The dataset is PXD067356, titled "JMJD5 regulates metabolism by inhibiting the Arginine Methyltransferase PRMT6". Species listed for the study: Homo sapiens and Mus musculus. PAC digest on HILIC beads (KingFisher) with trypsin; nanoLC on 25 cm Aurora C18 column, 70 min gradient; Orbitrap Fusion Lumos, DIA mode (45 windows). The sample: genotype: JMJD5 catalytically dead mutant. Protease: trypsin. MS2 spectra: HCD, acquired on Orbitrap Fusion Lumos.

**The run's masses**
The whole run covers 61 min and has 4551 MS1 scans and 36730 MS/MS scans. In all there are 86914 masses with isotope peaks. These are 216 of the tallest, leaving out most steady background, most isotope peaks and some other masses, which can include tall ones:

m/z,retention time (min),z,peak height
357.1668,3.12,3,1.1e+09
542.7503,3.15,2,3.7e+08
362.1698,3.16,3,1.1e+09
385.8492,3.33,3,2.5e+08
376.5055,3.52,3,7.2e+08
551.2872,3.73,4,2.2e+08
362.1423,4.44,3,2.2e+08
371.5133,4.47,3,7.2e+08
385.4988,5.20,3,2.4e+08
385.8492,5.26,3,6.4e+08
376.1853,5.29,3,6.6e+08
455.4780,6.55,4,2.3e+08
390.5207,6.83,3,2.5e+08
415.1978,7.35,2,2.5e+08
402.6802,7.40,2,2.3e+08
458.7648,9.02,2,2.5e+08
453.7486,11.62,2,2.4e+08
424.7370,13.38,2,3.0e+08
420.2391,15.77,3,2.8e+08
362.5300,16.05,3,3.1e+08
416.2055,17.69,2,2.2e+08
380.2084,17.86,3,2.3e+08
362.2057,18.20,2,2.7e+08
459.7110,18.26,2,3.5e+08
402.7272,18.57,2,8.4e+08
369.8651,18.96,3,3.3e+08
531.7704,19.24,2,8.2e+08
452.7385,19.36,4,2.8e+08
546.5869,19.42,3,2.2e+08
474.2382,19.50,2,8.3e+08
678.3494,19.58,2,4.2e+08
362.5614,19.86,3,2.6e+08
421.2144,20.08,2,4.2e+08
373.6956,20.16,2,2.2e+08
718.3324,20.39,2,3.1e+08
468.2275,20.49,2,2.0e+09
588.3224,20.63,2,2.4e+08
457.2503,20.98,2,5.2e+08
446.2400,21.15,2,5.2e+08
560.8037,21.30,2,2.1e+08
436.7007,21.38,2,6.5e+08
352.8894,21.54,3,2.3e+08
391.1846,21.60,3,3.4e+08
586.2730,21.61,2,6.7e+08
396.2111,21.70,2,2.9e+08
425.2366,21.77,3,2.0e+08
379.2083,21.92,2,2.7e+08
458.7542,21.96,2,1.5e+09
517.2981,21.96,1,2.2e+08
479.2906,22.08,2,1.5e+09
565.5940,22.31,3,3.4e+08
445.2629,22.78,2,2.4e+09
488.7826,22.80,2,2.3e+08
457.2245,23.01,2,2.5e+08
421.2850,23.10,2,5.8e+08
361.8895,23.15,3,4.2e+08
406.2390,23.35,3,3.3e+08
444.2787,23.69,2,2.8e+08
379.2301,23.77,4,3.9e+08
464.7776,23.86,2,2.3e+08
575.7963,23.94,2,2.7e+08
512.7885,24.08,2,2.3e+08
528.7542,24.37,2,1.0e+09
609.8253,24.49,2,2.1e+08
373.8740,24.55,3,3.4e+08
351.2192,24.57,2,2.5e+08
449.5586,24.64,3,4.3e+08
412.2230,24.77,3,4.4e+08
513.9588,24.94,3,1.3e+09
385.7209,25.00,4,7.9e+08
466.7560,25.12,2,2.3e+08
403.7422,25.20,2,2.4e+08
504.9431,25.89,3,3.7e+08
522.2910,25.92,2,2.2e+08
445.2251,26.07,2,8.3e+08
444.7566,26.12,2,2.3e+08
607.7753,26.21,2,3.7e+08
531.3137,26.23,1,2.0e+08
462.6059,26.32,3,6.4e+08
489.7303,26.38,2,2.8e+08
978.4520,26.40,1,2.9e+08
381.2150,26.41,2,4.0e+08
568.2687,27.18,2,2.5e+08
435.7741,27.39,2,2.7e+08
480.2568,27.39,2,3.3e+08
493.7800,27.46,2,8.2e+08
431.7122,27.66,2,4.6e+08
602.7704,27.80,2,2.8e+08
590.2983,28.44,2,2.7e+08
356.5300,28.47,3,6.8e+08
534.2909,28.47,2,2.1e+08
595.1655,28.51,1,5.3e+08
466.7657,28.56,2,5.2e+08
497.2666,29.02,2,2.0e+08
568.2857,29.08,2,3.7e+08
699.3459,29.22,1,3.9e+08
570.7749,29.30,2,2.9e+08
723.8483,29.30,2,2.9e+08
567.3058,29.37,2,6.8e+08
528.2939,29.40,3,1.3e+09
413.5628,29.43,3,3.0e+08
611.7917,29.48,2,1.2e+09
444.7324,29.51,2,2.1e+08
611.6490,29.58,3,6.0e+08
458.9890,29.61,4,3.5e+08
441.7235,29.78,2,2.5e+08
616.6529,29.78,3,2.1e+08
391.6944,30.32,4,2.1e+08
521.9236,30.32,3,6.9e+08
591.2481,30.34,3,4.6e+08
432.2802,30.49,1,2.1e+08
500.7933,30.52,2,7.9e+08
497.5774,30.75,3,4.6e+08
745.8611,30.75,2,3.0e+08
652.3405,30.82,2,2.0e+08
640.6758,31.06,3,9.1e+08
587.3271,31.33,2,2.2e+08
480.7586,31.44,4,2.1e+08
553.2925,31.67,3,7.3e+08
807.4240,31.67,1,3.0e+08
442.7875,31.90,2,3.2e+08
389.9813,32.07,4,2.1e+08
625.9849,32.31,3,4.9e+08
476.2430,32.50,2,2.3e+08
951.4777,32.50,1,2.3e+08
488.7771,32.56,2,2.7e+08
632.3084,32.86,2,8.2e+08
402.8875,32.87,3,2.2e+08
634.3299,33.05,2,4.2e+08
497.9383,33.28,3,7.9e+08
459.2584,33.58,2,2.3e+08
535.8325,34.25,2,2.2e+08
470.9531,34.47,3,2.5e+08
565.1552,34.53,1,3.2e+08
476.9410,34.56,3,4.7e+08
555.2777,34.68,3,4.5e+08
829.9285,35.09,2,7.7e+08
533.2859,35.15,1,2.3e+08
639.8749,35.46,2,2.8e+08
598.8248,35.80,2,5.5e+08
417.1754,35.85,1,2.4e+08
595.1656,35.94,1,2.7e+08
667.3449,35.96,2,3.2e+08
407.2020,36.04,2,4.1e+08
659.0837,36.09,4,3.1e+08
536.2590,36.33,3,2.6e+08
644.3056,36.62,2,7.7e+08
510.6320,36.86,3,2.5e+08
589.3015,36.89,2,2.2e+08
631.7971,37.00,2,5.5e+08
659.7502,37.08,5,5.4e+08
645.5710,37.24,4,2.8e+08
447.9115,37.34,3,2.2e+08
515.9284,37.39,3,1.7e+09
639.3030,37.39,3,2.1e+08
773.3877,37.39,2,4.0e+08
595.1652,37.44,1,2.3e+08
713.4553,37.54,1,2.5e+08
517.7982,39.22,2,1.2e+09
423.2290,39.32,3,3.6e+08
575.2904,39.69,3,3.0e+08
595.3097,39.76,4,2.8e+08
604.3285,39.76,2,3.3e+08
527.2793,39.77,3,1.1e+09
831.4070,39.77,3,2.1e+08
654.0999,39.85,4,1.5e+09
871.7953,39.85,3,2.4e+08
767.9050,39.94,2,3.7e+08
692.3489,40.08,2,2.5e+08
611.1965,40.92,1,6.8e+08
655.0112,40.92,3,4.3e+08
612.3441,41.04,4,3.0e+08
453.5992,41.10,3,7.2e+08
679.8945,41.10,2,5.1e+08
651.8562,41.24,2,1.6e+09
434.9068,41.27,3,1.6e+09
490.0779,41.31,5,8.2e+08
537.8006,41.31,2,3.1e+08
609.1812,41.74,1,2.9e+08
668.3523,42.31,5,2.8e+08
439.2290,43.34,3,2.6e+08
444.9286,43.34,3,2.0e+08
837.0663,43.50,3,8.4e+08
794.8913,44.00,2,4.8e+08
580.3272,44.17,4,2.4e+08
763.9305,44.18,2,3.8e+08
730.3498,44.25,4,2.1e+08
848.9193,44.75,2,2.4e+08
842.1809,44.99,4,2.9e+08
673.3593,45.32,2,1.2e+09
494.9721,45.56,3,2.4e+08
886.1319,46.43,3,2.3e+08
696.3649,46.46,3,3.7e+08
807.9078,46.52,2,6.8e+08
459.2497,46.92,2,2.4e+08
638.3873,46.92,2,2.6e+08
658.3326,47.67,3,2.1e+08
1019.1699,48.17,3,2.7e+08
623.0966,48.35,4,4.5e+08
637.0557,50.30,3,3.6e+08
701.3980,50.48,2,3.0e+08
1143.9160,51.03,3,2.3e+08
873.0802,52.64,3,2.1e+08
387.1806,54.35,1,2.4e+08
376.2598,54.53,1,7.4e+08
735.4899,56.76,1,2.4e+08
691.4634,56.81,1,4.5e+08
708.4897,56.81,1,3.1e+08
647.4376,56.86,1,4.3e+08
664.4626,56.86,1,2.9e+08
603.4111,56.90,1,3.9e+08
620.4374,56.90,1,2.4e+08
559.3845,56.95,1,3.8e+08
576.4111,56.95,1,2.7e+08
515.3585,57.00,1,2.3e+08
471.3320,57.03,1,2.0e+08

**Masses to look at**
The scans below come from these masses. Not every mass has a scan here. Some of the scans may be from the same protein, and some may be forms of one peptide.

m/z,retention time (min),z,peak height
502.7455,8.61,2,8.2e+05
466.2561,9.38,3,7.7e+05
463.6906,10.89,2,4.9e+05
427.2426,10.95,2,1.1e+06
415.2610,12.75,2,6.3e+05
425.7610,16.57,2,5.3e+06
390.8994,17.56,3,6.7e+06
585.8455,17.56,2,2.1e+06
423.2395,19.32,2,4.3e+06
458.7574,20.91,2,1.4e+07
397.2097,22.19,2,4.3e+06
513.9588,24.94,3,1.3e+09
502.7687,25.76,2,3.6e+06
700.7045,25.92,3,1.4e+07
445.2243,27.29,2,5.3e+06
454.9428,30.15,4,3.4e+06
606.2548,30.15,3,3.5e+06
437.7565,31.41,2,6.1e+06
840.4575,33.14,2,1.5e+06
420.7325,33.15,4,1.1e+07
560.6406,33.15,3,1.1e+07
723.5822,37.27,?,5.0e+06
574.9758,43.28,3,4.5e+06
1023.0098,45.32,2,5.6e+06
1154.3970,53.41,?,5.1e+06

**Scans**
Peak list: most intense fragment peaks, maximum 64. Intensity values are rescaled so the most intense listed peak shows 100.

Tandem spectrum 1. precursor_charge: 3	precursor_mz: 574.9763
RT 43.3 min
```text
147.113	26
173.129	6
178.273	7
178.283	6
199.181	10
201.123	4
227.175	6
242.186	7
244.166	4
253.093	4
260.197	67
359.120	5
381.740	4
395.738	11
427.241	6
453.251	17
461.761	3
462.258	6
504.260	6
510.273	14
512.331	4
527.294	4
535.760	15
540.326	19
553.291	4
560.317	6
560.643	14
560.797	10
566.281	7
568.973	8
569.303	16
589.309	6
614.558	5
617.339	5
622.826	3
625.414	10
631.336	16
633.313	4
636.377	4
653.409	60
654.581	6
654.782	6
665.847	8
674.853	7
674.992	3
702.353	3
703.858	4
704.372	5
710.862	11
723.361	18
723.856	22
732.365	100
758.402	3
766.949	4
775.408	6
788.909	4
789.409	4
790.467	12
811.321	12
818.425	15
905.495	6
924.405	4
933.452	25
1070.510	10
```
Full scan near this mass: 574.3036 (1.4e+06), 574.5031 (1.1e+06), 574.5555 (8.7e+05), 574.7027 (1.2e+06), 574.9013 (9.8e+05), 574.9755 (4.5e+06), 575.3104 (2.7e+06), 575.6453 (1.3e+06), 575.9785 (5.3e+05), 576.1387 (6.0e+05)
Ion assignments: 147.113 y1; 260.197 y2; 462.258 y4; 818.425 y7; 933.452 y8; 1070.510 y9; 535.760 y9 2+; 427.241 b3; 540.326 b4; 653.409 b5; 790.467 b6; 395.738 b6 2+; 905.495 b7; 453.251 b7 2+; 510.273 b8 2+; 631.336 b10 2+; 674.853 b11 2+; 732.365 b12 2+; 788.909 b13 2+; 242.186 y2-H2O; 775.408 y13-NH3 2+; 636.377 b5-NH3; 566.281 b9-NH3 2+; 622.826 b10-NH3 2+; 665.847 b11-H2O 2+; 723.361 b12-H2O 2+; 723.856 b12-NH3 2+; 512.331 a4; 625.414 a5; 568.973 precursor-H2O 3+; 569.303 precursor-NH3 3+; 173.129 internal-LS-CO; 199.181 internal-LL-CO; 201.123 internal-LS; 227.175 internal-LL; 253.093 internal-HD; 359.120 internal-DNE; 789.409 b13 2+ 13C
Top candidate: (+43.01)-LRNLLHDNELSDLK
Chance of being right: 80%
Not ruled out: another sequence or form - 20%
Source protein: BRCA1-associated RING domain protein 1 (BARD1, Q99728), if the peptide is right

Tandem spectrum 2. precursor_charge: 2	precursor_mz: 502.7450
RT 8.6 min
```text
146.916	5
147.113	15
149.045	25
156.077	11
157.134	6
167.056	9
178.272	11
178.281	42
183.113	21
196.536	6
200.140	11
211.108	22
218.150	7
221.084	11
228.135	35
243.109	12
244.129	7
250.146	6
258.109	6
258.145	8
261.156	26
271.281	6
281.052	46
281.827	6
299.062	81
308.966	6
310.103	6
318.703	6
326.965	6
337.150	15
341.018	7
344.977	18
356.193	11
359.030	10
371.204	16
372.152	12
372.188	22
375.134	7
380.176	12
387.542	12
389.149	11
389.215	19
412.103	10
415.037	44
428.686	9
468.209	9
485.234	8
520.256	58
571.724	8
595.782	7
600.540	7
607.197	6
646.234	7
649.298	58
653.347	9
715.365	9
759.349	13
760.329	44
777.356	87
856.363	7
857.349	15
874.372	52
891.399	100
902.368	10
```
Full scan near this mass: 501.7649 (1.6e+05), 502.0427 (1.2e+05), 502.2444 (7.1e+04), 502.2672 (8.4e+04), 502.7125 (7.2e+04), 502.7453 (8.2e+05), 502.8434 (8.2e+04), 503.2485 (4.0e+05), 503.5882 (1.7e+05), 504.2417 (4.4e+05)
Ion assignments: 147.113 y1; 261.156 y2; 389.215 y3; 520.256 y4; 649.298 y5; 777.356 y6; 891.399 y7; 228.135 b2; 356.193 b3; 485.234 b4; 244.129 y2-NH3; 371.204 y3-H2O; 372.188 y3-NH3; 759.349 y6-H2O; 760.329 y6-NH3; 380.176 y6-H2O 2+; 874.372 y7-NH3; 211.108 b2-NH3; 468.209 b4-NH3; 200.140 a2; 243.109 internal-NQ; 258.109 internal-QE; 372.152 internal-NQE; 389.149 internal-QEM
Top candidate: INQEMQNK
Chance of being right: 50%
Not ruled out: LNQEMQNK - 50%
These differ only by I and L, which have the same mass.
Source protein: BBSome complex member BBS7 (BBS7, Q8IWZ6)

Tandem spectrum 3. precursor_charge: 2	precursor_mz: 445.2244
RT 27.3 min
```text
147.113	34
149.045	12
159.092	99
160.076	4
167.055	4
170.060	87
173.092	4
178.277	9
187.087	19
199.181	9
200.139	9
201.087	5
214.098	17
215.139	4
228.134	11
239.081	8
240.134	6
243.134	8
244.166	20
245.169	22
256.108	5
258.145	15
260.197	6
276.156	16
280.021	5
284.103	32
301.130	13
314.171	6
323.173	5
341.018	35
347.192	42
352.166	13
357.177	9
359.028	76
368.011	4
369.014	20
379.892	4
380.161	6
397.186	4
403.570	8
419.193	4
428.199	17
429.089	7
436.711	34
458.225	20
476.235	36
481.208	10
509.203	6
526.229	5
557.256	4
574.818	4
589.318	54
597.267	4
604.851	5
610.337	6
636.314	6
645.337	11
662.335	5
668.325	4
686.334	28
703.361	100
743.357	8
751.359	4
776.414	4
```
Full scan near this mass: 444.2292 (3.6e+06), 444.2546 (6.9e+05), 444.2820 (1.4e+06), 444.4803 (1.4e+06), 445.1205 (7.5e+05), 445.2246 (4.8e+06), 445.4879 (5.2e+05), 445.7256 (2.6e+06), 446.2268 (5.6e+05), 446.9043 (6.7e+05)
Ion assignments: 147.113 y1; 276.156 y2; 347.192 y3; 476.235 y4; 589.318 y5; 703.361 y6; 301.130 b2; 258.145 y2-H2O; 458.225 y4-H2O; 686.334 y6-NH3; 284.103 b2-NH3; 397.186 b3-NH3; 526.229 b4-NH3; 597.267 b5-NH3; 436.711 precursor-NH3 2+; 173.092 internal-EA-CO; 200.139 internal-NL-CO; 201.087 internal-EA; 215.139 internal-LE-CO; 228.134 internal-NL; 243.134 internal-LE; 314.171 internal-LEA; 357.177 internal-NLE; 159.092 Imm-W
Top candidate: WNLEAEK
Chance of being right: 99%
Source protein: BRCA1-associated RING domain protein 1 (BARD1, Q99728)

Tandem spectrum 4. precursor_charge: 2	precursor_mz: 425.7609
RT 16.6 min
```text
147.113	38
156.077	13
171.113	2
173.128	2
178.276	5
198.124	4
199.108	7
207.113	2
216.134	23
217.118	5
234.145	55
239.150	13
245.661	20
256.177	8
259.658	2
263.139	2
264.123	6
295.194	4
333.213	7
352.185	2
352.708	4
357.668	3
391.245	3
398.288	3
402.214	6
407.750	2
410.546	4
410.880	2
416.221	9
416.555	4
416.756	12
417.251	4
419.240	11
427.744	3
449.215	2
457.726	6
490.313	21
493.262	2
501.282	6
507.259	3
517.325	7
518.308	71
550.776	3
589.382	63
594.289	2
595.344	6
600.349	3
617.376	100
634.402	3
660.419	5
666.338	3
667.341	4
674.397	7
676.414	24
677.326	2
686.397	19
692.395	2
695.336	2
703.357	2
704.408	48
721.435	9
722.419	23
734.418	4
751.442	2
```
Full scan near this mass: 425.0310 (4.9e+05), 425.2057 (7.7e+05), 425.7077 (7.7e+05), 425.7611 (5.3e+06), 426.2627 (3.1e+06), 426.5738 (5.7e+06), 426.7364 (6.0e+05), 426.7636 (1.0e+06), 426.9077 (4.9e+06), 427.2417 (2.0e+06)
Ion assignments: 147.113 y1; 234.145 y2; 333.213 y3; 595.344 y5; 751.442 y6; 256.177 b2; 419.240 b3; 518.308 b4; 259.658 b4 2+; 617.376 b5; 704.408 b6; 352.708 b6 2+; 216.134 y2-H2O; 217.118 y2-NH3; 734.418 y6-NH3; 239.150 b2-NH3; 402.214 b3-NH3; 501.282 b4-NH3; 600.349 b5-NH3; 686.397 b6-H2O; 391.245 a3; 490.313 a4; 589.382 a5; 676.414 a6; 416.756 precursor-H2O 2+; 417.251 precursor-NH3 2+; 263.139 internal-YV
Top candidate: VRYVVSK
Chance of being right: 99%
Source protein: BRCA1-associated RING domain protein 1 (BARD1, Q99728)

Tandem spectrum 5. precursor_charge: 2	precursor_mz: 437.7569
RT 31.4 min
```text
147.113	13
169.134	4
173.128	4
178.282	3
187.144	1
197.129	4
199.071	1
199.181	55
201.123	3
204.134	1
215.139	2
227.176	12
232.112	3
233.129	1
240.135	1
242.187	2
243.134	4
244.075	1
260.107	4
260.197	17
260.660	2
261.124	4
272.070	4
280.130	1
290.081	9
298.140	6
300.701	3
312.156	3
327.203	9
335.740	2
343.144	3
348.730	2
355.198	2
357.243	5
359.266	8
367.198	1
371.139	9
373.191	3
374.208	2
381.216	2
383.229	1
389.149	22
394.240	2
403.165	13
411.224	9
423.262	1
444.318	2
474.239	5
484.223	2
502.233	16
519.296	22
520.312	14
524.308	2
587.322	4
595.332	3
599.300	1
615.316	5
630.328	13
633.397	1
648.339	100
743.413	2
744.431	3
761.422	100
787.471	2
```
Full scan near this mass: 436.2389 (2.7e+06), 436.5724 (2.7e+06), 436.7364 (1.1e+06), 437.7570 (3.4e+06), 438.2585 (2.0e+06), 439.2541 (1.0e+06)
Ion assignments: 147.113 y1; 260.197 y2; 359.266 y3; 519.296 y4; 648.339 y5; 761.422 y6; 381.216 y6 2+; 227.176 b2; 615.316 b5; 242.187 y2-H2O; 630.328 y5-H2O; 743.413 y6-H2O; 199.181 a2; 587.322 a5; 215.139 internal-LE-CO; 232.112 internal-C(+57.02)V-CO; 243.134 internal-LE; 260.107 internal-C(+57.02)V; 272.070 internal-EC(+57.02)-H2O; 290.081 internal-EC(+57.02); 371.139 internal-EC(+57.02)V-H2O; 373.191 internal-C(+57.02)VI; 389.149 internal-EC(+57.02)V; 403.165 internal-LEC(+57.02); 502.233 internal-LEC(+57.02)V
Top candidate: ILEC(+57.02)VIK
Chance of being right: 99%
Source protein: Kinetochore-associated protein NSL1 homolog (NSL1, Q96IY1)

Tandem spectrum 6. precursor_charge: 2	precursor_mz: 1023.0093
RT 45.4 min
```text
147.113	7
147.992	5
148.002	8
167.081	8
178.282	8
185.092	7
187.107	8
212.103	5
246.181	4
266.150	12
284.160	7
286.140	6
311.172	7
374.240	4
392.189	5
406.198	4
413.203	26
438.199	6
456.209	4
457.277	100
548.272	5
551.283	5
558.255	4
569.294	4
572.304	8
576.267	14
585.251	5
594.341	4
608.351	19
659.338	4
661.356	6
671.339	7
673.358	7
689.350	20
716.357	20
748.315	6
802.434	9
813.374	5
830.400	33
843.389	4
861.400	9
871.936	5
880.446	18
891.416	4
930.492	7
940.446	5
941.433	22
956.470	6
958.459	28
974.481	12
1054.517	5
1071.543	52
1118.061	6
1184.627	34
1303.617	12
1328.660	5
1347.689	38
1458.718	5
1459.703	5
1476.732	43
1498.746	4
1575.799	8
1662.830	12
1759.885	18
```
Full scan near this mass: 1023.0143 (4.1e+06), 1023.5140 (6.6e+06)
Ion assignments: 147.113 y1; 246.181 y2; 457.277 y4; 572.304 y5; 659.338 y6; 716.357 y7; 830.400 y8; 958.459 y9; 1071.543 y10; 1184.627 y11; 1347.689 y12; 1476.732 y13; 1575.799 y14; 1662.830 y15; 1759.885 y16; 880.446 y16 2+; 286.140 b3; 569.294 b6; 861.400 b8; 974.481 b9; 813.374 y8-NH3; 940.446 y9-H2O; 941.433 y9-NH3; 1054.517 y10-NH3; 1458.718 y13-H2O; 1459.703 y13-NH3; 871.936 y16-NH3 2+; 551.283 b6-H2O; 843.389 b8-H2O; 956.470 b9-H2O; 167.081 internal-PS-H2O; 185.092 internal-PS; 187.107 internal-SV; 212.103 internal-PN; 266.150 internal-PSV-H2O; 284.160 internal-PSV; 311.172 internal-PNV; 406.198 internal-EYL; 413.203 internal-DIPS; 576.267 internal-PSVEY; 689.350 internal-PSVEYL
Top candidate: GDIPSVEYLLQNGSDPNVK
Chance of being right: 99%
Source protein: BRCA1-associated RING domain protein 1 (BARD1, Q99728)

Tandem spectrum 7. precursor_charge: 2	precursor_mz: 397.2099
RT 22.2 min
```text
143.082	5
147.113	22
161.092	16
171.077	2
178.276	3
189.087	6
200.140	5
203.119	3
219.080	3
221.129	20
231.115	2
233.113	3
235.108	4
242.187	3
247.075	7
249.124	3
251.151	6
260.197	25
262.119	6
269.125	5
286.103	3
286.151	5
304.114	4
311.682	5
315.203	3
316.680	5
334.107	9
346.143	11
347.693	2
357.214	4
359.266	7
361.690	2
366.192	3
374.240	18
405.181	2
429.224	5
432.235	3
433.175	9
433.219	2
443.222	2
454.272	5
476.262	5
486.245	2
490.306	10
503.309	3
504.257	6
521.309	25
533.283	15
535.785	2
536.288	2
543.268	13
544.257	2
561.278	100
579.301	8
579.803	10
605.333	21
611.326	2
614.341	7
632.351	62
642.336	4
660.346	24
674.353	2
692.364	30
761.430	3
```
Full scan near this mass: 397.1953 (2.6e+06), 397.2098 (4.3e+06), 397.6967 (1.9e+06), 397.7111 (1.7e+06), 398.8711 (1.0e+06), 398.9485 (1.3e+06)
Ion assignments: 147.113 y1; 260.197 y2; 359.266 y3; 490.306 y4; 605.333 y5; 692.364 y6; 189.087 b2; 304.114 b3; 242.187 y2-H2O; 674.353 y6-H2O; 171.077 b2-H2O; 286.103 b3-H2O; 161.092 a2; 334.107 internal-SDM; 346.143 internal-DMV; 433.175 internal-SDMV
Top candidate: TSDMVLK
Chance of being right: 99%
Source protein: Kinetochore-associated protein NSL1 homolog (NSL1, Q96IY1)

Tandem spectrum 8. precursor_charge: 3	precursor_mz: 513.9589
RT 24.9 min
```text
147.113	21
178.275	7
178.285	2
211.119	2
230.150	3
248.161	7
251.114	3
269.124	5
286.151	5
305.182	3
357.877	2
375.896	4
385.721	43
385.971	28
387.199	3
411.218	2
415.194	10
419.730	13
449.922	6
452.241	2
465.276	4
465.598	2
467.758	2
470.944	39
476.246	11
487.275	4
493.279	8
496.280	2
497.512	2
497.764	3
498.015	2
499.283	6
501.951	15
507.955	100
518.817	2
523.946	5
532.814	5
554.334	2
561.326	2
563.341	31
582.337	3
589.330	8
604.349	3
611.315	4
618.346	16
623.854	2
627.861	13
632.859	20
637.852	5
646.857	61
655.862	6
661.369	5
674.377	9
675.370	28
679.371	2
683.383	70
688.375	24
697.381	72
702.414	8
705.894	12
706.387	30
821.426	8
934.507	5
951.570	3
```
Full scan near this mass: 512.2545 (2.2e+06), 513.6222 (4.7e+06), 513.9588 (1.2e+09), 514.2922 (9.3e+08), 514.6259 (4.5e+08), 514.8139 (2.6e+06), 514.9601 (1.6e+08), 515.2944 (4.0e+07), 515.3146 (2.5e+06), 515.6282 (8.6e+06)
Ion assignments: nothing assigned
Top candidate: no reliable match

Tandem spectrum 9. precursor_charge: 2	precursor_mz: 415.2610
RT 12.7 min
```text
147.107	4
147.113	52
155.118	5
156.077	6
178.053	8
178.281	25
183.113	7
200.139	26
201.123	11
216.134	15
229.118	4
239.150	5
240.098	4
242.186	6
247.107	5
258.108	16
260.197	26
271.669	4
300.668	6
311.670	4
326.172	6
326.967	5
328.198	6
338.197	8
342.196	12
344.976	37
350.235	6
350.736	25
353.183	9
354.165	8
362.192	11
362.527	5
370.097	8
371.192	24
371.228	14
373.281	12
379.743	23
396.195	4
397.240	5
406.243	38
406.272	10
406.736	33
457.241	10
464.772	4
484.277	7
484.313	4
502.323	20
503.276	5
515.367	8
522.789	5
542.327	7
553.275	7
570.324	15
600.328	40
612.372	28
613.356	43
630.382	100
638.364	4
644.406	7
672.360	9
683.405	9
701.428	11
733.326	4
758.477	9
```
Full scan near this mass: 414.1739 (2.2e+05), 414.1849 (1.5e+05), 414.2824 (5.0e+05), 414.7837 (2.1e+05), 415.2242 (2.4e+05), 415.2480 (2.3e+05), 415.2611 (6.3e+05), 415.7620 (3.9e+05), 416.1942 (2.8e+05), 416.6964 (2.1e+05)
Ion assignments: 147.113 y1; 260.197 y2; 373.281 y3; 502.323 y4; 630.382 y5; 758.477 y6; 379.743 y6 2+; 200.139 b2; 328.198 b3; 457.241 b4; 570.324 b5; 683.405 b6; 242.186 y2-H2O; 484.313 y4-H2O; 612.372 y5-H2O; 613.356 y5-NH3; 371.228 y6-NH3 2+; 183.113 b2-NH3; 542.327 a5; 240.098 internal-QE-H2O; 258.108 internal-QE; 353.183 internal-QEI-H2O; 371.192 internal-QEI; 484.277 internal-QEIL
Top candidate: AKQEILK
Chance of being right: 99%
Source protein: Kinetochore-associated protein NSL1 homolog (NSL1, Q96IY1)

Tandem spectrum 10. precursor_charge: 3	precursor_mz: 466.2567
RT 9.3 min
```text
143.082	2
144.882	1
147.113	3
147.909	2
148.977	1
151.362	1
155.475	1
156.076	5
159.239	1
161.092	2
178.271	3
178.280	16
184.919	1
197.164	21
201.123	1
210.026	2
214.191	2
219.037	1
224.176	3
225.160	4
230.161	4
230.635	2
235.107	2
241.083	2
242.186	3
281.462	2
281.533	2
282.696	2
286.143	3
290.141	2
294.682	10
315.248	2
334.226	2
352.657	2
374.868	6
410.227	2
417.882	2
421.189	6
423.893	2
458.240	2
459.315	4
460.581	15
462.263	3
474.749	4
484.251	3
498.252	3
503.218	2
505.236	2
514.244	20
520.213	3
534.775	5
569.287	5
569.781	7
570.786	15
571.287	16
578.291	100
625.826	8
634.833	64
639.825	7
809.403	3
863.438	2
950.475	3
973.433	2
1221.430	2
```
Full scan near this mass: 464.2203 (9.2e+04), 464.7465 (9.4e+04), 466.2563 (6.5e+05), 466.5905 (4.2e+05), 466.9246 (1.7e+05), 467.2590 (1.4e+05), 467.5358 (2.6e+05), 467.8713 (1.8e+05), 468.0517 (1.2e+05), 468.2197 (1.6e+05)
Ion assignments: 147.113 y1; 459.315 y3; 230.161 y3 2+; 294.682 y4 2+; 484.251 y7 2+; 534.775 y8 2+; 578.291 y9 2+; 634.833 y10 2+; 242.186 b2; 809.403 b7; 625.826 b10 2+; 863.438 y6-NH3; 950.475 y7-NH3; 569.287 y9-H2O 2+; 569.781 y9-NH3 2+; 224.176 b2-H2O; 225.160 b2-NH3; 214.191 a2; 460.581 precursor-NH3 3+; 201.123 internal-IS
Top candidate: KISTSYEERRK
Chance of being right: 99%
Source protein: WD repeat-containing protein 7 (WDR7, Q9Y4E6)

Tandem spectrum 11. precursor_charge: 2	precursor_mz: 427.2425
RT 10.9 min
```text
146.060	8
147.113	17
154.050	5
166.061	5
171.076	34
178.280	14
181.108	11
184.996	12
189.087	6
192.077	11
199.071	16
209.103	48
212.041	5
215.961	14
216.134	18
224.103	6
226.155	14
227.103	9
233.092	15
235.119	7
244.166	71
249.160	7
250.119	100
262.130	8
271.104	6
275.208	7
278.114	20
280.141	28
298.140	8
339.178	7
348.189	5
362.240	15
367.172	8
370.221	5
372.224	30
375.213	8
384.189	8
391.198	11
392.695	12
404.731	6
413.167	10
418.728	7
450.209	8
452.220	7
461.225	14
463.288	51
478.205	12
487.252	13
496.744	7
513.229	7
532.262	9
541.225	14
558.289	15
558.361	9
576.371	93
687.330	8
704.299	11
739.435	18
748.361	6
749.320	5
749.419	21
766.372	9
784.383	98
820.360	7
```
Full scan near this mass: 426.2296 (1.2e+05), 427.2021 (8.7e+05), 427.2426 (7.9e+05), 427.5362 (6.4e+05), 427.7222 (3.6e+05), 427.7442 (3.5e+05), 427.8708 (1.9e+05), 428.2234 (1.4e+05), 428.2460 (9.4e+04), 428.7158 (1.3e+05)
Ion assignments: 147.113 y1; 275.208 y2; 362.240 y3; 463.288 y4; 576.371 y5; 739.435 y6; 370.221 y6 2+; 278.114 b2; 391.198 b3; 558.361 y5-H2O; 250.119 a2; 418.728 precursor-NH3 2+
Top candidate: NYLTSKK
Chance of being right: 99%
Source protein: BRCA1-associated RING domain protein 1 (BARD1, Q99728)

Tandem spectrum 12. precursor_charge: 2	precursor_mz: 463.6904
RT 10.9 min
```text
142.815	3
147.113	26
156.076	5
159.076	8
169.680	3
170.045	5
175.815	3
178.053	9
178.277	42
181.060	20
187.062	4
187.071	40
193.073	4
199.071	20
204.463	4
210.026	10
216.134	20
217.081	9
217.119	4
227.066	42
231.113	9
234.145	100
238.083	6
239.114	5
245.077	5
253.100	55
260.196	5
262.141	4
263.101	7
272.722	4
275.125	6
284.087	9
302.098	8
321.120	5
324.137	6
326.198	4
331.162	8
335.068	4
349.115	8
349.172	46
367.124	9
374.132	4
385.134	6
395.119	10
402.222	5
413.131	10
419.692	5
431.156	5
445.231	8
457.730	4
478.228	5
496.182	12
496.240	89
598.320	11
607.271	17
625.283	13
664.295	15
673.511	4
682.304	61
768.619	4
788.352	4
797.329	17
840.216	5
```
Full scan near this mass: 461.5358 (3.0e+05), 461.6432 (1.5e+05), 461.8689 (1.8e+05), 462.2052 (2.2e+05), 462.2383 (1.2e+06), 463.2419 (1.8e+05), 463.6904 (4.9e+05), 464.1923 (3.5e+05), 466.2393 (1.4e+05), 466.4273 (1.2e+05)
Ion assignments: 147.113 y1; 234.145 y2; 349.172 y3; 496.240 y4; 625.283 y5; 682.304 y6; 797.329 y7; 245.077 b2; 302.098 b3; 216.134 y2-H2O; 217.119 y2-NH3; 331.162 y3-H2O; 478.228 y4-H2O; 607.271 y5-H2O; 664.295 y6-H2O; 227.066 b2-H2O; 284.087 b3-H2O; 413.131 b4-H2O; 217.081 a2; 159.076 internal-GE-CO; 187.071 internal-GE; 263.101 internal-FD
Top candidate: EDGEFDSK
Chance of being right: 99%
Source protein: BRCA1-associated RING domain protein 1 (BARD1, Q99728)

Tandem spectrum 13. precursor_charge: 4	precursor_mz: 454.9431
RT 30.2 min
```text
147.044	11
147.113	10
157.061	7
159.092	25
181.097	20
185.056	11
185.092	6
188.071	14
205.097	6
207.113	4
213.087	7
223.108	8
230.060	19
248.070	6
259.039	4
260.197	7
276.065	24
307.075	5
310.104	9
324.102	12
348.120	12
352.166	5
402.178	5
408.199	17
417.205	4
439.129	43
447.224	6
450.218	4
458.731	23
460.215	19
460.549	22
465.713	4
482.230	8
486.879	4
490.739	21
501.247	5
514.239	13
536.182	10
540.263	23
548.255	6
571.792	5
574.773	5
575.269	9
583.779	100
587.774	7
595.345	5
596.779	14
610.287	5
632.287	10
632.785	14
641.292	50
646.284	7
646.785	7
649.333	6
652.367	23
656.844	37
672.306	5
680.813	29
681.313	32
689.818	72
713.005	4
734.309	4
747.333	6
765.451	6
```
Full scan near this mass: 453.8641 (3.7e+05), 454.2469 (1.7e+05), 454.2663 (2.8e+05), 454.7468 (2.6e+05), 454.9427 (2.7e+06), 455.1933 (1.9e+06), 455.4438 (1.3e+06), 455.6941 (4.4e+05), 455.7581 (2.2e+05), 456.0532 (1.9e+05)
Ion assignments: 205.097 y1; 352.166 y2; 458.731 y6 2+; 540.263 y7 2+; 583.779 y8 2+; 641.292 y9 2+; 689.818 y10 2+; 460.215 y10 3+; 747.333 y11 2+; 324.102 b2; 439.129 b3; 536.182 b4; 450.218 y6-NH3 2+; 574.773 y8-H2O 2+; 575.269 y8-NH3 2+; 632.287 y9-H2O 2+; 632.785 y9-NH3 2+; 680.813 y10-H2O 2+; 185.092 internal-DP-CO; 213.087 internal-DP; 248.070 internal-C(+57.02)D-CO; 276.065 internal-C(+57.02)D; 159.092 Imm-W; 460.549 y10 3+ 13C; 681.313 y10-H2O 2+ 13C
Top candidate: YC(+57.02)DPDSYHRRDFW
Chance of being right: 99%
Source protein: Splicing factor U2AF 65 kDa subunit (U2AF2, P26368)

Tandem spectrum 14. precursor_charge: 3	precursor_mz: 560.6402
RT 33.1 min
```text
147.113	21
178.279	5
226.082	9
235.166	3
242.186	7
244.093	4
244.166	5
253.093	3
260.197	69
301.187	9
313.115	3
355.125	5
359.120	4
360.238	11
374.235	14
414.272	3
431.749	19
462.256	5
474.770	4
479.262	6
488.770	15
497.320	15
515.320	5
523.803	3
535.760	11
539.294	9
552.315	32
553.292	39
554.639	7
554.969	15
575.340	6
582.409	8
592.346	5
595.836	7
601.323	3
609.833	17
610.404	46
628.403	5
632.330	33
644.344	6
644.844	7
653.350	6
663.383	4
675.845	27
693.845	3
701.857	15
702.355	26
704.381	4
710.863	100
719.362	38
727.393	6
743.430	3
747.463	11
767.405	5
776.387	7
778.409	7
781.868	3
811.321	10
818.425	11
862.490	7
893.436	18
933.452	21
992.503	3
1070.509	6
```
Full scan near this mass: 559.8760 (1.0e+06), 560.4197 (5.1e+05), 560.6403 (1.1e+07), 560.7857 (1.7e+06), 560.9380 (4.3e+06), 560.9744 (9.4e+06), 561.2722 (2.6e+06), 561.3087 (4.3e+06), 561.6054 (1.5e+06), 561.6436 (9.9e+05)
Ion assignments: 147.113 y1; 260.197 y2; 462.256 y4; 575.340 y5; 704.381 y6; 818.425 y7; 933.452 y8; 1070.509 y9; 535.760 y9 2+; 497.320 b4; 610.404 b5; 747.463 b6; 374.235 b6 2+; 862.490 b7; 431.749 b7 2+; 488.770 b8 2+; 553.292 b9 2+; 609.833 b10 2+; 653.350 b11 2+; 710.863 b12 2+; 767.405 b13 2+; 242.186 y2-H2O; 601.323 b10-NH3 2+; 644.344 b11-H2O 2+; 701.857 b12-H2O 2+; 702.355 b12-NH3 2+; 582.409 a5; 554.639 precursor-H2O 3+; 554.969 precursor-NH3 3+; 253.093 internal-HD; 359.120 internal-DNE; 479.262 internal-LLHD; 644.844 b11-H2O 2+ 13C
Top candidate: LRNLLHDNELSDLK
Chance of being right: 99%
Source protein: BRCA1-associated RING domain protein 1 (BARD1, Q99728)
Probably mixed in: ENSSC(+57.02)GRFDITIGPK (3+, m/z 560.94): 244.093 b2; 244.166 y2; 301.187 y3; 414.272 y4; 515.320 y5; 628.403 y6; 743.430 y7

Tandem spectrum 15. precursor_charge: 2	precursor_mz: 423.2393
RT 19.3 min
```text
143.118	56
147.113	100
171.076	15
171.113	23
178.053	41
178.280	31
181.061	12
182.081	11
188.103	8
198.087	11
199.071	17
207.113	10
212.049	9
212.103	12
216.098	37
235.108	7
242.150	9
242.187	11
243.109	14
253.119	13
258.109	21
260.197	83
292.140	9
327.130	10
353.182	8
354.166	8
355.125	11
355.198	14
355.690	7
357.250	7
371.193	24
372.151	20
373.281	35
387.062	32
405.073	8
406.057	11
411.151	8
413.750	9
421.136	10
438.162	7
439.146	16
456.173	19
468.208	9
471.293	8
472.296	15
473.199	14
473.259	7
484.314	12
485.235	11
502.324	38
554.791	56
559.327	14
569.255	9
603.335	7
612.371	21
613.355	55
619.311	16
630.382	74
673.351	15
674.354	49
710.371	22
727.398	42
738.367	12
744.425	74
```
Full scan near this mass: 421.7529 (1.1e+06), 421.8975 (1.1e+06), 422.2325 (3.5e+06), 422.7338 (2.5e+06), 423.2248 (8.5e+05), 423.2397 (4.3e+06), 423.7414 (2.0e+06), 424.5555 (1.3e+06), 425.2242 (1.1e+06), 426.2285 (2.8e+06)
Ion assignments: 147.113 y1; 260.197 y2; 373.281 y3; 502.324 y4; 630.382 y5; 744.425 y6; 216.098 b2; 473.199 b4; 242.187 y2-H2O; 484.314 y4-H2O; 612.371 y5-H2O; 613.355 y5-NH3; 727.398 y6-NH3; 198.087 b2-H2O; 199.071 b2-NH3; 327.130 b3-NH3; 456.173 b4-NH3; 569.255 b5-NH3; 188.103 a2; 243.109 internal-NQ; 258.109 internal-QE; 353.182 internal-QEI-H2O; 371.193 internal-QEI; 372.151 internal-NQE; 485.235 internal-NQEI
Top candidate: TNQEILK
Chance of being right: 98%
Source protein: Ral GTPase-activating protein subunit beta (RALGAPB, Q86X10) (or a close relative)

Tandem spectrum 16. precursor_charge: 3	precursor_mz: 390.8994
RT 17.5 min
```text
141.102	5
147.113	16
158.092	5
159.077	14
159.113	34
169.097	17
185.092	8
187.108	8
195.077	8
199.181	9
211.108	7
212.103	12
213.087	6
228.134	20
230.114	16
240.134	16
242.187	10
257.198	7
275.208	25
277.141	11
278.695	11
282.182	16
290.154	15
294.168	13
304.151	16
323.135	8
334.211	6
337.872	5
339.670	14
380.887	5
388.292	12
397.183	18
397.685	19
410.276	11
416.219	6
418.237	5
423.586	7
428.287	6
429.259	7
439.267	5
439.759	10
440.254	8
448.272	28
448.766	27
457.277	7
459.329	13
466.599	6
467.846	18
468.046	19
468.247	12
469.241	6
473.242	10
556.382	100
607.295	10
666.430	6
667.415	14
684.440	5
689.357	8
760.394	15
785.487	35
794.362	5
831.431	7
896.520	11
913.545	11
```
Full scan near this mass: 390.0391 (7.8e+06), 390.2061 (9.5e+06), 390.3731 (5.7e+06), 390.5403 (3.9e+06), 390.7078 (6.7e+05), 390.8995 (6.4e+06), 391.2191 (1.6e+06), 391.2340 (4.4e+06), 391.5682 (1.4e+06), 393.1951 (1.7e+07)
Ion assignments: 147.113 y1; 275.208 y2; 388.292 y3; 459.329 y4; 556.382 y5; 278.695 y5 2+; 684.440 y6; 785.487 y7; 913.545 y8; 457.277 y8 2+; 159.077 b2; 257.198 y2-H2O; 667.415 y6-NH3; 334.211 y6-NH3 2+; 896.520 y8-NH3; 448.272 y8-H2O 2+; 448.766 y8-NH3 2+; 240.134 b3-H2O; 469.241 b5-H2O; 141.102 internal-PA-CO; 159.113 internal-SV-CO; 169.097 internal-PA; 187.108 internal-SV; 212.103 internal-QT-H2O; 228.134 internal-VQ; 230.114 internal-QT; 242.187 internal-IK; 282.182 internal-PAI; 410.276 internal-PAIK
Top candidate: ASVQTQPAIKK
Chance of being right: 99%
Source protein: BRCA1-associated RING domain protein 1 (BARD1, Q99728)

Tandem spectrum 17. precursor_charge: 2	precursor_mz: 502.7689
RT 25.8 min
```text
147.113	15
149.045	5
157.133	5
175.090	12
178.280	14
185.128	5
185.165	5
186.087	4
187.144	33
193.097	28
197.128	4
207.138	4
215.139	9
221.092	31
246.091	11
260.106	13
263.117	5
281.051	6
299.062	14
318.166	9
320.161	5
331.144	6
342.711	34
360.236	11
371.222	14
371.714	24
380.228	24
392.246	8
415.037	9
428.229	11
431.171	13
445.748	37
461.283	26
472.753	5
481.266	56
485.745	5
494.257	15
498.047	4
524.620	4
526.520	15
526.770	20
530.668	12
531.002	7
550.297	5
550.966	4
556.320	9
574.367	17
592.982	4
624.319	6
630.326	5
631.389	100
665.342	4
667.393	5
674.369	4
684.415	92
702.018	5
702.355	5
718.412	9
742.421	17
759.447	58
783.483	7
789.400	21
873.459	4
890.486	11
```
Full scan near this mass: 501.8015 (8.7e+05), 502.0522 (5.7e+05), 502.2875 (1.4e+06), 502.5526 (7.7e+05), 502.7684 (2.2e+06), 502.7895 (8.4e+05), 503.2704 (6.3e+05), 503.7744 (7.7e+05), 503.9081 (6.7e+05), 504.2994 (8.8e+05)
Ion assignments: 147.113 y1; 360.236 y3; 461.283 y4; 574.367 y5; 631.389 y6; 759.447 y7; 380.228 y7 2+; 890.486 y8; 445.748 y8 2+; 246.091 b2; 431.171 b4; 742.421 y7-NH3; 371.222 y7-H2O 2+; 371.714 y7-NH3 2+; 873.459 y8-NH3; 494.257 precursor-NH3 2+; 186.087 internal-QG; 187.144 internal-LT-CO; 197.128 internal-LT-H2O; 215.139 internal-LT; 260.106 internal-MQ
Top candidate: (+43.01)-AMQGLTGRK
Chance of being right: 90%
Source protein: Splicing factor U2AF 65 kDa subunit (U2AF2, P26368)

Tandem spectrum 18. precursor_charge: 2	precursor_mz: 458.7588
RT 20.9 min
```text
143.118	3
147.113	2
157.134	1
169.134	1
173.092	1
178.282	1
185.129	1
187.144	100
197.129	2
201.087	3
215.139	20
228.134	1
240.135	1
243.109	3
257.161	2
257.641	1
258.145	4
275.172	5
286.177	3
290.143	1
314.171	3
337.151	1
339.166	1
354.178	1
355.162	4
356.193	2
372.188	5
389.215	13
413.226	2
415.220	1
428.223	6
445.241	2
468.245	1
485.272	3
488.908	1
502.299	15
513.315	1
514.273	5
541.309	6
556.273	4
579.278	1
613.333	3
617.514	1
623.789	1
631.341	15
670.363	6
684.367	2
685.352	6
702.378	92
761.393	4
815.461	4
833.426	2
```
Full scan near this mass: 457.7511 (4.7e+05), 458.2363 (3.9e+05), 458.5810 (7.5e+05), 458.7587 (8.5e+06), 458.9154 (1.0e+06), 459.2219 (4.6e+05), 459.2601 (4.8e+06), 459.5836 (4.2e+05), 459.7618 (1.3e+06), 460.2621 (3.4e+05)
Ion assignments: 147.113 y1; 275.172 y2; 389.215 y3; 502.299 y4; 631.341 y5; 702.378 y6; 815.461 y7; 215.139 b2; 286.177 b3; 415.220 b4; 257.161 y2-H2O; 258.145 y2-NH3; 372.188 y3-NH3; 485.272 y4-NH3; 613.333 y5-H2O; 684.367 y6-H2O; 685.352 y6-NH3; 197.129 b2-H2O; 187.144 a2; 157.134 internal-LA-CO; 173.092 internal-AE-CO; 185.129 internal-LA; 201.087 internal-AE; 228.134 internal-IN; 243.109 internal-NQ; 314.171 internal-LAE; 356.193 internal-INQ
Top candidate: TLAEINQK
Chance of being right: 99%
Source protein: BRCA1-associated RING domain protein 1 (BARD1, Q99728)

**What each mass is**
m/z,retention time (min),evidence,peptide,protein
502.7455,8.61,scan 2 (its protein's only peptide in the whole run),INQEMQNK (I or L uncertain),BBS7 (rests on one peptide)
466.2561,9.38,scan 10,KISTSYEERRK,WDR7
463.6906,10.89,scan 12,EDGEFDSK,BARD1
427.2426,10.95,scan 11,NYLTSKK,BARD1
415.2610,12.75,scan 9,AKQEILK,NSL1
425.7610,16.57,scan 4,VRYVVSK,BARD1
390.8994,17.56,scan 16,ASVQTQPAIKK,BARD1
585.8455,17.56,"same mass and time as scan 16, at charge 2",ASVQTQPAIKK,BARD1
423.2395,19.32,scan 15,TNQEILK,RALGAPB (or a close relative)
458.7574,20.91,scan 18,TLAEINQK,BARD1
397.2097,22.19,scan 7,TSDMVLK,NSL1
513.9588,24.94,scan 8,no label,-
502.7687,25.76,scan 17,(+43.01)-AMQGLTGRK,U2AF2
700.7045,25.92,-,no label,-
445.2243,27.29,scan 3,WNLEAEK,BARD1
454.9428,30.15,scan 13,YC(+57.02)DPDSYHRRDFW,U2AF2
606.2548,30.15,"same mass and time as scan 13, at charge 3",YC(+57.02)DPDSYHRRDFW,U2AF2
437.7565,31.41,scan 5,ILEC(+57.02)VIK,NSL1
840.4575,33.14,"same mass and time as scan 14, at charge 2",LRNLLHDNELSDLK,BARD1
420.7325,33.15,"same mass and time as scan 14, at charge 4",LRNLLHDNELSDLK,BARD1
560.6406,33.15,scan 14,LRNLLHDNELSDLK,BARD1
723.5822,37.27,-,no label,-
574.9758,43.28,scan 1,(+43.01)-LRNLLHDNELSDLK (uncertain),"BARD1, if the peptide is right"
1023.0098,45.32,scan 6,GDIPSVEYLLQNGSDPNVK,BARD1
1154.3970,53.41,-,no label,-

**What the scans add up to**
- Scans 3, 4, 6, 11, 12, 14, 16 and 18: 8 peptides of BRCA1-associated RING domain protein 1 (BARD1, Q99728). These scans cover residues 111-124, 154-171, 210-232, 306-312 and 439-457 of its 777 residues. Scan 1 may belong here too.
- Scans 5, 7 and 9: 3 peptides of Kinetochore-associated protein NSL1 homolog (NSL1, Q96IY1). These scans cover residues 133-139, 143-149 and 251-257 of its 281 residues.
- Scans 13 and 17: 2 peptides of Splicing factor U2AF 65 kDa subunit (U2AF2, P26368). These scans cover residues 445-453 and 463-475 of its 475 residues.